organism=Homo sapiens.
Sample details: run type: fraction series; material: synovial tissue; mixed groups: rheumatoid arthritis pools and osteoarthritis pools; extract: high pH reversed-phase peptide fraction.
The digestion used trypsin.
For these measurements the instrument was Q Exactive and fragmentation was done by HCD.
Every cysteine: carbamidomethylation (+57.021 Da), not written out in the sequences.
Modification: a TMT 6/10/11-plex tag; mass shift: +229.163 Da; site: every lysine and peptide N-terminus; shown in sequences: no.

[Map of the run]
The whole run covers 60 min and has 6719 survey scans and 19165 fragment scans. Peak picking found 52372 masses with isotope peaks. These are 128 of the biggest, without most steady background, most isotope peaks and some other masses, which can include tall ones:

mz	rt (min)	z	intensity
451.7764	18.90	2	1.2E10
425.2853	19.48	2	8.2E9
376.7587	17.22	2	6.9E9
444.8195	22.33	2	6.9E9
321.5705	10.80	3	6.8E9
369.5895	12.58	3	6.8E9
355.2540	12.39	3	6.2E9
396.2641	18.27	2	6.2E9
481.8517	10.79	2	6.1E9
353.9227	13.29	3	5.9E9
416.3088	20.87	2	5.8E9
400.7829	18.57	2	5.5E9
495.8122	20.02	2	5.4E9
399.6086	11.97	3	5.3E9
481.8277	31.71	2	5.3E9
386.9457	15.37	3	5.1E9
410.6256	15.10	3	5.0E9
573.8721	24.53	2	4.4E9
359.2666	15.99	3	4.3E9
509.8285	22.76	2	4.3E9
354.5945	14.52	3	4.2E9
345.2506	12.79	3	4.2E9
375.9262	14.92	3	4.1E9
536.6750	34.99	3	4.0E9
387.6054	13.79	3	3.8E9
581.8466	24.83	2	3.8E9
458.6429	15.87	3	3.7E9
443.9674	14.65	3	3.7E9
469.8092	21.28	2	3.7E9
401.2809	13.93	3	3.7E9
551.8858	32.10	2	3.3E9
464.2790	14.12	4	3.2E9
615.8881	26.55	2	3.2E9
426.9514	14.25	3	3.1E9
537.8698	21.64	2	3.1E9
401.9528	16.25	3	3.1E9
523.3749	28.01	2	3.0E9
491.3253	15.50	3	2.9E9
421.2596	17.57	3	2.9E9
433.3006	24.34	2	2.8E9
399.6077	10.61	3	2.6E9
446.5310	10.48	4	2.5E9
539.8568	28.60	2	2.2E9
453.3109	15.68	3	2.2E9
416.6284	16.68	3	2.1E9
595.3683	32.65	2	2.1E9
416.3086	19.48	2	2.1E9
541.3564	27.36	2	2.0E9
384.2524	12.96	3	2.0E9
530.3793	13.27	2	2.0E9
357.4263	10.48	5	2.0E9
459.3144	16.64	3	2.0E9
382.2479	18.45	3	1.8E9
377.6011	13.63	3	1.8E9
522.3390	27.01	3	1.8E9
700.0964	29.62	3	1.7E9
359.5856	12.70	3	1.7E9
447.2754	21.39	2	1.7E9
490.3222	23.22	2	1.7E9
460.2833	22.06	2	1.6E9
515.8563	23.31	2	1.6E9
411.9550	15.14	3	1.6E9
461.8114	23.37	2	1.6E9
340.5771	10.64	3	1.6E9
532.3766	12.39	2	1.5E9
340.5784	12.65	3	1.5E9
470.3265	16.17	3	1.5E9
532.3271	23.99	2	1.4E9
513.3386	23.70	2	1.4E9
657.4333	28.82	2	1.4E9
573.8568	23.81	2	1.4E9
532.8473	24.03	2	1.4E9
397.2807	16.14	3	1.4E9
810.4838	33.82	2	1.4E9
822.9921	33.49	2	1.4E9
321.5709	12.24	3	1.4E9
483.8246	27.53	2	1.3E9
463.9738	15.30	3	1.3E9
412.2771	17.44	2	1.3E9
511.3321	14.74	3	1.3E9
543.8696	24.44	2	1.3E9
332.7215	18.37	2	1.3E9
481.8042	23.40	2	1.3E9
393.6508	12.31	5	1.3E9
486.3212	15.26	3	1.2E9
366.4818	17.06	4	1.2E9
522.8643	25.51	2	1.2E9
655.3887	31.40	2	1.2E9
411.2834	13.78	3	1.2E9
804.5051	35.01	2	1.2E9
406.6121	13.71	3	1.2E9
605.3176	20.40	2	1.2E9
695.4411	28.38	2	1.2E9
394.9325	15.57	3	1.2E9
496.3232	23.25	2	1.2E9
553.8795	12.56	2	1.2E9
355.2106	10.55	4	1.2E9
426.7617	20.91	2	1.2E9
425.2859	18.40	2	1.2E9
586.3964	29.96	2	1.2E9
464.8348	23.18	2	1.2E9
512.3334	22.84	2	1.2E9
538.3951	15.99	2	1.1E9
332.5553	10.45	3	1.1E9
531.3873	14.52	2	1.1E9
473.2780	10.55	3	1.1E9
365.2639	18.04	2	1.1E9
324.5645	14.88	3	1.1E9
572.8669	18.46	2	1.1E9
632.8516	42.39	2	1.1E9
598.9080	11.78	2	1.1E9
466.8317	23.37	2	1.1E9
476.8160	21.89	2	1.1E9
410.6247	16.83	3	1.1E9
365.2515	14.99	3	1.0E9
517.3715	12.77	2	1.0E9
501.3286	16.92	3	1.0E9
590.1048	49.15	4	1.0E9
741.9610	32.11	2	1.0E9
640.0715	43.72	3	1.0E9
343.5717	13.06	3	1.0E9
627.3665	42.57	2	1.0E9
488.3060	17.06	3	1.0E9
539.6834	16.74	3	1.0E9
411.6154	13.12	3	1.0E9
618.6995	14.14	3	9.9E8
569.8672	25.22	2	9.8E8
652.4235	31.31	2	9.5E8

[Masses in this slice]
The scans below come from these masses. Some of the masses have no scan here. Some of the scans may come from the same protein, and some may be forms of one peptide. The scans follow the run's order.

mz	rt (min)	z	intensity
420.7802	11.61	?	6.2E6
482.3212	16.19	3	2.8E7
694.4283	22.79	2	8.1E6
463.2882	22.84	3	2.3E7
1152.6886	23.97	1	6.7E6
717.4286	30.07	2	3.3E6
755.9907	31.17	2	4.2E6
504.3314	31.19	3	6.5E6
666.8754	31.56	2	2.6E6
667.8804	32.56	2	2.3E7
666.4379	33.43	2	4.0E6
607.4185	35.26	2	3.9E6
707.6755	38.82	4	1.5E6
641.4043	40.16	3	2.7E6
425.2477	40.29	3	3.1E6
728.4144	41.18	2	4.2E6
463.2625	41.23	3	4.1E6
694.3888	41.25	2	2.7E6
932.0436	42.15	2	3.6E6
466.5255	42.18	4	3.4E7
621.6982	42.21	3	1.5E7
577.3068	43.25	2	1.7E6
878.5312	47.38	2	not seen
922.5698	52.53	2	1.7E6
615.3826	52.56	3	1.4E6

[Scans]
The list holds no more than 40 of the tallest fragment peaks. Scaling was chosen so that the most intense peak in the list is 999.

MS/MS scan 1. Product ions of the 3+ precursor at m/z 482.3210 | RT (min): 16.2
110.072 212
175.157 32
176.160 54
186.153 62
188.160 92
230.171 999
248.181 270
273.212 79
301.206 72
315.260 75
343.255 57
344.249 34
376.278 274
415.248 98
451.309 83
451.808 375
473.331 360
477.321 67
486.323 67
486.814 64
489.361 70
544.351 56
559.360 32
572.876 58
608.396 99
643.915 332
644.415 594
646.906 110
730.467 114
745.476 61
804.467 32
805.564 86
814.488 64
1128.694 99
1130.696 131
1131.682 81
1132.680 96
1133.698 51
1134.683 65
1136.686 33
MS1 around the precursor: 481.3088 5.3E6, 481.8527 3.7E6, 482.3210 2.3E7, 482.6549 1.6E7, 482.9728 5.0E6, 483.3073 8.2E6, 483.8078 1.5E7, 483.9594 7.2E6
Candidate peptides:
#1 ANVTKPK, 98%
From: Transferrin receptor protein 1 (TFRC, P02786)
Interpreted peaks: 230.17 is whole tag, 273.21 is a_1, 301.21 is b_1, 376.28 is y_1, 415.25 is b_2, 473.33 is y_2, 486.32 is a_3, 486.81 is b_5^2, 572.88 is y_6^2

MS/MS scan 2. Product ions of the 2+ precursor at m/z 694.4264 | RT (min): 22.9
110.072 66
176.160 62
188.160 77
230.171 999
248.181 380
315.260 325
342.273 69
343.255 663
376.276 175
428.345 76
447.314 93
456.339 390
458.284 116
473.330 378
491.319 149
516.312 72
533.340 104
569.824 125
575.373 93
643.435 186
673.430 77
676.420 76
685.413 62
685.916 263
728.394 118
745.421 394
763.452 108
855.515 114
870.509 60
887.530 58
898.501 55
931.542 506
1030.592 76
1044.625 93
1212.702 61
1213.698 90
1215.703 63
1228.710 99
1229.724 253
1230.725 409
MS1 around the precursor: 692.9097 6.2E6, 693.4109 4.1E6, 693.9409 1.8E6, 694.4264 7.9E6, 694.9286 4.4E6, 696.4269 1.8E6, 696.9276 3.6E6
Candidate peptides:
#1 FRPDGLPK, 99%
From: Serum amyloid A-4 protein (SAA4, P35542)
Interpreted peaks: 230.17 is whole tag, 376.28 is y_1, 473.33 is y_2, 516.31 is b_2-NH3, 533.34 is b_2, 643.44 is y_4, 685.92 is p-NH3^2, 728.39 is b_4-NH3, 745.42 is b_4, 855.52 is y_6, 898.50 is b_6-NH3

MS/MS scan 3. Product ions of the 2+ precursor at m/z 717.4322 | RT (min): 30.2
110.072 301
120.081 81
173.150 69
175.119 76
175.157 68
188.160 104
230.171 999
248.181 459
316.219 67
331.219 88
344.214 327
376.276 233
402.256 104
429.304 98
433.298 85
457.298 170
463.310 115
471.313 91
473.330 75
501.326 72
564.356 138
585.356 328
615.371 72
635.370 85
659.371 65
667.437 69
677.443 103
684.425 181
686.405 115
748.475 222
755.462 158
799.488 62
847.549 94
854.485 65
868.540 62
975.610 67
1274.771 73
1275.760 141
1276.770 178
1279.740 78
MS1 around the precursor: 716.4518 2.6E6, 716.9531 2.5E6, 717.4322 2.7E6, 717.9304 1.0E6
Candidate peptides:
#1 TAVNALW(+15.99)GK, 90%
From: Hemoglobin subunit delta (HBD, P02042) (or a close relative)
Interpreted peaks: 230.17 is whole tag, 331.22 is b_1, 376.28 is y_1, 402.26 is b_2, 433.30 is y_2, 473.33 is a_3, 501.33 is b_3, 615.37 is b_4, 635.37 is y_3, 686.41 is b_5, 799.49 is b_6

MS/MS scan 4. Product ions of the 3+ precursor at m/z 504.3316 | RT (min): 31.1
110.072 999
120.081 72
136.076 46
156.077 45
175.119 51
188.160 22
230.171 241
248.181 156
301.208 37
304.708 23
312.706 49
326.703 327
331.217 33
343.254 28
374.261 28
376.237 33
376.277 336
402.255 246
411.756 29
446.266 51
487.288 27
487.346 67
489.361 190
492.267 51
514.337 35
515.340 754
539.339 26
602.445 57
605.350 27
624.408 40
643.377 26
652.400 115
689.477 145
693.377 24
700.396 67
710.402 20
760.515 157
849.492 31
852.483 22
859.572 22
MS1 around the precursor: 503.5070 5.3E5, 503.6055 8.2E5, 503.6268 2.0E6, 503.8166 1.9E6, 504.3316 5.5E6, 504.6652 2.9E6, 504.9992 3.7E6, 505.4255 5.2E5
Candidate peptides:
#1 TALHVASLIK, 99%
From: Aldehyde dehydrogenase 1A1 (ALDH1A1, P00352)
Interpreted peaks: 110.07 is imm. H, 230.17 is whole tag, 326.70 is b_4^2, 331.22 is b_1, 374.26 is a_2, 376.24 is b_5^2, 376.28 is y_1, 402.26 is b_2, 411.76 is b_6^2, 446.27 is b_7-H2O^2, 487.35 is a_3, 489.36 is y_2, 515.34 is b_3, 602.45 is y_3, 624.41 is a_4, 652.40 is b_4, 689.48 is y_4, 760.52 is y_5

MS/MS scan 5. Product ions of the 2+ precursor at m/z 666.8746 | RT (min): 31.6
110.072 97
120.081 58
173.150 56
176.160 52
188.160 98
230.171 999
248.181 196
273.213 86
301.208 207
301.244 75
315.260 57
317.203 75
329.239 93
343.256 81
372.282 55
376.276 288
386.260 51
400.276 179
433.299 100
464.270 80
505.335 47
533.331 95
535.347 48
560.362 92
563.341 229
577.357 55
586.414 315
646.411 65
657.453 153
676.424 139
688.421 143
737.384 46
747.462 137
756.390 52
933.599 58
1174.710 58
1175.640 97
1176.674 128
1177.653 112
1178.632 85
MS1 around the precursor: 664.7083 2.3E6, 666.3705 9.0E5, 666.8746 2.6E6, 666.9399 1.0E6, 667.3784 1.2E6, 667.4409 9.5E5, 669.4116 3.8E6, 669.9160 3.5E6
Candidate peptides:
#1 SFLCYGK, 85%
From: Ectonucleoside triphosphate diphosphohydrolase 1 (ENTPD1, P49961)
Interpreted peaks: 120.08 is imm. F, 230.17 is whole tag, 317.20 is b_1, 376.28 is y_1, 433.30 is y_2, 464.27 is b_2, 577.36 is b_3, 737.38 is b_4, 756.39 is y_4

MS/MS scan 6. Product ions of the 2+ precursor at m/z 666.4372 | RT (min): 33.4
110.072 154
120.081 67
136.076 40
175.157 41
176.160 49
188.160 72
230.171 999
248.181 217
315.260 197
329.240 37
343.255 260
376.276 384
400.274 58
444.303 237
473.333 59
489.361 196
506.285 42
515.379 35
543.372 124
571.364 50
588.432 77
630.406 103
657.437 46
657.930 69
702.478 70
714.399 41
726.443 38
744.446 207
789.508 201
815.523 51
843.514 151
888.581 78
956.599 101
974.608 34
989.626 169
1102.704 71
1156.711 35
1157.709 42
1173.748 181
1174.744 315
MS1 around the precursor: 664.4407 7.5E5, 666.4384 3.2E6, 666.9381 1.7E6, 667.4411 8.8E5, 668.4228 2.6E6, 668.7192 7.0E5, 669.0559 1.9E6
Candidate peptides:
#1 LTVSNVLK, 99%
From: Transferrin receptor protein 1 (TFRC, P02786)
Interpreted peaks: 230.17 is whole tag, 315.26 is a_1, 343.26 is b_1, 376.28 is y_1, 444.30 is b_2, 489.36 is y_2, 515.38 is a_3, 543.37 is b_3, 588.43 is y_3, 630.41 is b_4, 657.44 is p-H2O^2, 657.93 is p-NH3^2, 702.48 is y_4, 726.44 is b_5-H2O, 744.45 is b_5, 789.51 is y_5, 815.52 is a_6, 843.51 is b_6, 888.58 is y_6, 956.60 is b_7, 989.63 is y_7

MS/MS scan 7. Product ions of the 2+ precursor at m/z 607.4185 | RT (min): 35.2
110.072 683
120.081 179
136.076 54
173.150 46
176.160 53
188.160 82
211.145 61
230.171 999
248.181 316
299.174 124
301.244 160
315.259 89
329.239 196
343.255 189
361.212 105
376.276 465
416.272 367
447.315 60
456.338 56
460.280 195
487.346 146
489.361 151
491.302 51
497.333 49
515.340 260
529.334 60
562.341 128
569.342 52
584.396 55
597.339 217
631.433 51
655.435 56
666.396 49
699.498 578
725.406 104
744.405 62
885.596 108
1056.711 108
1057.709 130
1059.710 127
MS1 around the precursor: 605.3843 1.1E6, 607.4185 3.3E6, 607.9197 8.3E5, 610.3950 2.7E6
Candidate peptides:
#1 VSVPLLK, 99%
From: Tubulin-specific chaperone D (TBCD, Q9BTW9)
Interpreted peaks: 230.17 is whole tag, 301.24 is a_1, 329.24 is b_1, 376.28 is y_1, 416.27 is b_2, 487.35 is a_3, 489.36 is y_2, 497.33 is b_3-H2O, 515.34 is b_3, 699.50 is y_4, 885.60 is y_6

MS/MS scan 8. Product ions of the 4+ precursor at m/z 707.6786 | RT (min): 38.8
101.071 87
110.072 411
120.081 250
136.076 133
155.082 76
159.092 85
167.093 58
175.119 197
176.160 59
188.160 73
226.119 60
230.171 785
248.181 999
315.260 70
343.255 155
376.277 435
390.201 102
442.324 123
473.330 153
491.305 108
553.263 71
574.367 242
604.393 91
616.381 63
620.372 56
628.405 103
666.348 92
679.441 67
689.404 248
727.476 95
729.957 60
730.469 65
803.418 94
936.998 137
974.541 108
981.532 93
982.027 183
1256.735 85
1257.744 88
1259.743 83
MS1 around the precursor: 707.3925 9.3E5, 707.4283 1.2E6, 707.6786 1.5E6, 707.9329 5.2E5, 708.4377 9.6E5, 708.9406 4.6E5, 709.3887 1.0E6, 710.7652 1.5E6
Candidate peptides:
#1 KYILGNPLTPGVTQGPQIDK picked at isotope +1, 80%
From: Aldehyde dehydrogenase 1A1 (ALDH1A1, P00352), if the peptide is right
Interpreted peaks: 101.07 is imm. Q, 136.08 is imm. Y, 230.17 is whole tag, 376.28 is y_1, 491.31 is y_2, 574.37 is b_6^2, 604.39 is y_3, 679.44 is b_8^2, 729.96 is b_9^2

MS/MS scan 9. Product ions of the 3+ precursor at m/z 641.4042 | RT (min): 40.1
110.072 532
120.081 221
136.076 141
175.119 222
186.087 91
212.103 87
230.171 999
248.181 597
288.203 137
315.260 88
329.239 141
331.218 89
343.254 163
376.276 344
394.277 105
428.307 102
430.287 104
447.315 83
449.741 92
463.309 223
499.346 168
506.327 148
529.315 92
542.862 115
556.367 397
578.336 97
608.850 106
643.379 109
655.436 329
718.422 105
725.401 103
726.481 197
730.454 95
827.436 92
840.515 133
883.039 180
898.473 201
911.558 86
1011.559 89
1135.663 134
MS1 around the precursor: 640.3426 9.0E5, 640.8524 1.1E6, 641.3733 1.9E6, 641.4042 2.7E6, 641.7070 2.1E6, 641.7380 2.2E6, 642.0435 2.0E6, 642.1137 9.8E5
Candidate peptides:
#1 TVKPLSLFDSK, 99%
From: Rab3 GTPase-activating protein non-catalytic subunit (RAB3GAP2, Q9H2M9)
Interpreted peaks: 120.08 is imm. F, 230.17 is whole tag, 331.22 is b_1, 376.28 is y_1, 394.28 is b_3^2, 430.29 is b_2, 463.31 is y_2, 499.35 is b_5^2, 542.86 is b_6^2, 578.34 is y_3, 655.44 is int. KPLS, 725.40 is y_4, 730.45 is b_9^2, 1135.66 is y_8

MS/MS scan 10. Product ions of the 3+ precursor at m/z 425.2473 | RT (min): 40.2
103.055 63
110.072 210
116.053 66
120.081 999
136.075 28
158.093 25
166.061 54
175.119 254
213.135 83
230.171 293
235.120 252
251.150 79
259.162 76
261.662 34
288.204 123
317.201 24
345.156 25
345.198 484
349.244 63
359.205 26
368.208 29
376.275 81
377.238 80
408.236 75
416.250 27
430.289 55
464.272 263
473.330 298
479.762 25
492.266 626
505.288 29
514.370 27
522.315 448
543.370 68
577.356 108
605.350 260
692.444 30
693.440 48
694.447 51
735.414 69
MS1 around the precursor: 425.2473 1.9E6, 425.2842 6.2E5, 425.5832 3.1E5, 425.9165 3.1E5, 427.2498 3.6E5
Candidate peptides:
#1 DFLFPHLR, 99%
From: Rab3 GTPase-activating protein non-catalytic subunit (RAB3GAP2, Q9H2M9)
Interpreted peaks: 110.07 is imm. H, 120.08 is imm. F, 158.09 is y_1-NH3, 175.12 is y_1, 213.14 is y_3^2, 230.17 is whole tag, 235.12 is int. PH, 251.15 is int. HL, 261.66 is y_4^2, 288.20 is y_2, 317.20 is a_1, 345.20 is b_1, 408.24 is y_3-NH3, 464.27 is a_2, 492.27 is b_2, 505.29 is y_4-NH3, 522.32 is y_4, 577.36 is a_3, 605.35 is b_3

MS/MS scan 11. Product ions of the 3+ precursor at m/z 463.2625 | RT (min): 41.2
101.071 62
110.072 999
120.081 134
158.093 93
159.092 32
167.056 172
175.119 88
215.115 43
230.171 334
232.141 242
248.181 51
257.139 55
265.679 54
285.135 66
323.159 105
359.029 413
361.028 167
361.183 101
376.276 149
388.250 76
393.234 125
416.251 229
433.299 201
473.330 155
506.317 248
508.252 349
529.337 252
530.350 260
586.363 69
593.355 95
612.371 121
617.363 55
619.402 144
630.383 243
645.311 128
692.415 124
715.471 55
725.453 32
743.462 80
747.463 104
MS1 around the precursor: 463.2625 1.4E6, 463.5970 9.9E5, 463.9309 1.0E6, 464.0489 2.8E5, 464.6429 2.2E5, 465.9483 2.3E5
Candidate peptides:
#1 WLTLHFEGR, 99%
From: Protein-glutamine gamma-glutamyltransferase 2 (TGM2, P21980)
Interpreted peaks: 110.07 is imm. H, 120.08 is imm. F, 158.09 is y_1-NH3, 159.09 is imm. W, 175.12 is y_1, 215.12 is y_2-NH3, 230.17 is whole tag, 232.14 is y_2, 257.14 is int. HF-CO, 285.14 is int. HF, 323.16 is y_5^2, 361.18 is y_3, 416.25 is b_1, 508.25 is y_4, 529.34 is b_2, 612.37 is b_3-H2O, 630.38 is b_3, 645.31 is y_5, 715.47 is a_4, 725.45 is b_4-H2O, 743.46 is b_4

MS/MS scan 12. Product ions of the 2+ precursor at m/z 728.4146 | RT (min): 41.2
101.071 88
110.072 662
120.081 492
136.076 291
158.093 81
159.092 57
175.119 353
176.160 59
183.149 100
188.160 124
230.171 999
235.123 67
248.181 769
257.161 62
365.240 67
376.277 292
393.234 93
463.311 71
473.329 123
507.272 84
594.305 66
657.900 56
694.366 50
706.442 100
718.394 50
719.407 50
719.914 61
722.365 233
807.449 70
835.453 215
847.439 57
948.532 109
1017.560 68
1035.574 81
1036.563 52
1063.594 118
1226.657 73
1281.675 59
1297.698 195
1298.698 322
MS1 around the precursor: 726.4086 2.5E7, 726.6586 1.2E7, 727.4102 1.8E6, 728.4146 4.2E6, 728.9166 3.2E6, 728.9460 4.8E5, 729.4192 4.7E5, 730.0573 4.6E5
Candidate peptides:
#1 YNSQLLSFVR, 99%
From: Transferrin receptor protein 1 (TFRC, P02786)
Interpreted peaks: 101.07 is imm. Q, 120.08 is imm. F, 136.08 is imm. Y, 158.09 is y_1-NH3, 175.12 is y_1, 230.17 is whole tag, 257.16 is y_2-NH3, 365.24 is a_1, 393.23 is b_1, 507.27 is b_2, 594.31 is b_3, 719.41 is p-H2O^2, 719.91 is p-H2O^2 M+1, 722.37 is b_4, 835.45 is b_5, 948.53 is b_6, 1017.56 is b_7-H2O, 1035.57 is b_7, 1063.59 is y_9

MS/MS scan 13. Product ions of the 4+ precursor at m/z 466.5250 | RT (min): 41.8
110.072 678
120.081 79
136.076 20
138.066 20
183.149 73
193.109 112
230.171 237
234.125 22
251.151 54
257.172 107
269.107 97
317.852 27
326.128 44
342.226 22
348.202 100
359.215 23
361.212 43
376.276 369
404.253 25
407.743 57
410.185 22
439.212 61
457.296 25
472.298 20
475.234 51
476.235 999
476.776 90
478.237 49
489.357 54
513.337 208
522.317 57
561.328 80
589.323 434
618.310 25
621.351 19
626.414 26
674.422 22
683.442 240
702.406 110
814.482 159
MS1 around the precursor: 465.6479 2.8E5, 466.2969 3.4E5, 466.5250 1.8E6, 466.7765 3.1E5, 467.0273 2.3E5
Candidate peptides:
#1 MDLLPLHMGLHK, 99%
From: Protein-glutamine gamma-glutamyltransferase 2 (TGM2, P21980)
Interpreted peaks: 110.07 is imm. H, 230.17 is whole tag, 251.15 is int. LH, 257.17 is y_2^2, 269.11 is int. HM, 317.85 is y_6^3, 326.13 is int. HMG, 342.23 is y_4^2, 348.20 is int. PLH, 361.21 is b_1, 376.28 is y_1, 407.74 is y_5^2, 439.21 is int. LHMG, 476.24 is b_2, 513.34 is y_2, 561.33 is a_3, 589.32 is b_3, 626.41 is y_3, 683.44 is y_4, 702.41 is b_4, 814.48 is y_5

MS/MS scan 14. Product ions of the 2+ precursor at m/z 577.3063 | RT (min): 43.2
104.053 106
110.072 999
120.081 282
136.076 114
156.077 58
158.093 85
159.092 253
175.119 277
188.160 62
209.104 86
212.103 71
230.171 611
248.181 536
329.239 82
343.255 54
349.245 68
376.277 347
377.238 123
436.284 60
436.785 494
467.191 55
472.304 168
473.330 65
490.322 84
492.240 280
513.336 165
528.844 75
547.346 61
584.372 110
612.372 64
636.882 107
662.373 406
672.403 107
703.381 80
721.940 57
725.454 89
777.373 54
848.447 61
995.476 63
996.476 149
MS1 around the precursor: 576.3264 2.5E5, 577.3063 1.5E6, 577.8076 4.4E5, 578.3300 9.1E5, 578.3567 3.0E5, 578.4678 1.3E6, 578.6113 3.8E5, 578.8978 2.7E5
Candidate peptides:
#1 FIGDWMR, 98%
From: Wolframin (WFS1, O76024)
Interpreted peaks: 104.05 is imm. M, 120.08 is imm. F, 158.09 is y_1-NH3, 159.09 is imm. W, 175.12 is y_1, 230.17 is whole tag, 349.25 is a_1, 377.24 is b_1, 490.32 is b_2, 492.24 is y_3, 547.35 is b_3, 662.37 is b_4, 777.37 is y_6, 848.45 is b_5

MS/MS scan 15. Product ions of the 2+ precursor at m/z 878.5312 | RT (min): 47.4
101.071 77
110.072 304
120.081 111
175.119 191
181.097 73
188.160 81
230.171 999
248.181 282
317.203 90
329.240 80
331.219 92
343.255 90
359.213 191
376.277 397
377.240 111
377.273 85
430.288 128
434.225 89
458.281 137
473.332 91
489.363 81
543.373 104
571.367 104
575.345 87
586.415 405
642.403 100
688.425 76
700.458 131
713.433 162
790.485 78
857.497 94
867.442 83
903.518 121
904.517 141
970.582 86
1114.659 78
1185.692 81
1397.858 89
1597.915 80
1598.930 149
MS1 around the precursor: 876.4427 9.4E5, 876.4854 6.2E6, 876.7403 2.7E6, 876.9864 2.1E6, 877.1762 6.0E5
Candidate peptides:
#1 EVLASQLLVLTGQR, 99%
From: Rab3 GTPase-activating protein non-catalytic subunit (RAB3GAP2, Q9H2M9)
Interpreted peaks: 101.07 is imm. Q, 175.12 is y_1, 230.17 is whole tag, 331.22 is a_1, 359.21 is b_1, 430.29 is a_2, 458.28 is b_2, 543.37 is a_3, 571.37 is b_3, 642.40 is b_4, 857.50 is b_6, 970.58 is b_7, 1114.66 is y_10, 1185.69 is y_11, 1397.86 is y_13

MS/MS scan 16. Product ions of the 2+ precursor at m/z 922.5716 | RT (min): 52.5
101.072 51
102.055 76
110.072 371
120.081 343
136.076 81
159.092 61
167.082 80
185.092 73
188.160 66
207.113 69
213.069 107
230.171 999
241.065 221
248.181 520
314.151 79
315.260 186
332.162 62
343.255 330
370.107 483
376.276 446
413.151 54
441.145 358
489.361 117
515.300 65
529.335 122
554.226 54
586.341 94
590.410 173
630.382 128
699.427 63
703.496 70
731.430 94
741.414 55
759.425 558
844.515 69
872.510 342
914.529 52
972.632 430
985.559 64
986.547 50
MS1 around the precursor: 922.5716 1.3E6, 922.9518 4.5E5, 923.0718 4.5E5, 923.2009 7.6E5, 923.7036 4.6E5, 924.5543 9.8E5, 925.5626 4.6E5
Candidate peptides:
#1 LWTEIPTAITIK, 99%
From: Inositol 1,4,5-trisphosphate-gated calcium channel ITPR3 (ITPR3, Q14573)
Interpreted peaks: 102.06 is imm. E, 159.09 is imm. W, 230.17 is whole tag, 315.26 is a_1, 343.26 is b_1, 376.28 is y_1, 489.36 is y_2, 529.34 is b_2, 590.41 is y_3, 630.38 is b_3, 703.50 is y_4, 731.43 is a_4, 741.41 is b_4-H2O, 759.43 is b_4, 844.52 is a_5, 872.51 is b_5, 972.63 is y_7

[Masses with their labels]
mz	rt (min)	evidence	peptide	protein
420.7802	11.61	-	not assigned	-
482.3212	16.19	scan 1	ANVTKPK	TFRC
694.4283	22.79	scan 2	FRPDGLPK	SAA4
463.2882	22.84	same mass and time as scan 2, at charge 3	FRPDGLPK	SAA4
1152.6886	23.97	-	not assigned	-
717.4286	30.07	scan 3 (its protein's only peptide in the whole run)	TAVNALW(+15.99)GK	HBD (or a close relative) (rests on one peptide)
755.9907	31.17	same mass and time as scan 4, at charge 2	TALHVASLIK	ALDH1A1
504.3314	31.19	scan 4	TALHVASLIK	ALDH1A1
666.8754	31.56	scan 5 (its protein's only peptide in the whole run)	SFLCYGK	ENTPD1 (rests on one peptide)
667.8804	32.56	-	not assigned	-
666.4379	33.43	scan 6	LTVSNVLK	TFRC
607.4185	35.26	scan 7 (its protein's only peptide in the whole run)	VSVPLLK	TBCD (rests on one peptide)
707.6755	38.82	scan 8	KYILGNPLTPGVTQGPQIDK picked at isotope +1 (uncertain)	ALDH1A1, if the peptide is right
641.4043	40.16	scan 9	TVKPLSLFDSK	RAB3GAP2
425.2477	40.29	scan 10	DFLFPHLR	RAB3GAP2
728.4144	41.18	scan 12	YNSQLLSFVR	TFRC
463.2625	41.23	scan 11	WLTLHFEGR	TGM2
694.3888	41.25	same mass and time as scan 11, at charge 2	WLTLHFEGR	TGM2
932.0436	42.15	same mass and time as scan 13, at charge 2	MDLLPLHMGLHK	TGM2
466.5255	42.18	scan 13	MDLLPLHMGLHK	TGM2
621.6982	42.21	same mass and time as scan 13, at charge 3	MDLLPLHMGLHK	TGM2
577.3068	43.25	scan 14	FIGDWMR	WFS1
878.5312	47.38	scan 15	EVLASQLLVLTGQR	RAB3GAP2
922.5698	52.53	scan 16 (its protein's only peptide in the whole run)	LWTEIPTAITIK	ITPR3 (rests on one peptide)
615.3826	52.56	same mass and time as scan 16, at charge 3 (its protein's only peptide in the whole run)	LWTEIPTAITIK	ITPR3 (rests on one peptide)

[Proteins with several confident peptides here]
- Scans 1, 6 and 12: 3 peptides of Transferrin receptor protein 1 (TFRC, P02786). These scans cover residues 54-60, 375-382 and 614-623 of its 760 residues.
- Scans 9, 10 and 15: 3 peptides of Rab3 GTPase-activating protein non-catalytic subunit (RAB3GAP2, Q9H2M9). These scans cover residues 19-26, 1175-1185 and 1298-1311 of its 1393 residues.
- Scans 11 and 13: 2 peptides of Protein-glutamine gamma-glutamyltransferase 2 (TGM2, P21980). These scans cover residues 40-48 and 652-663 of its 687 residues.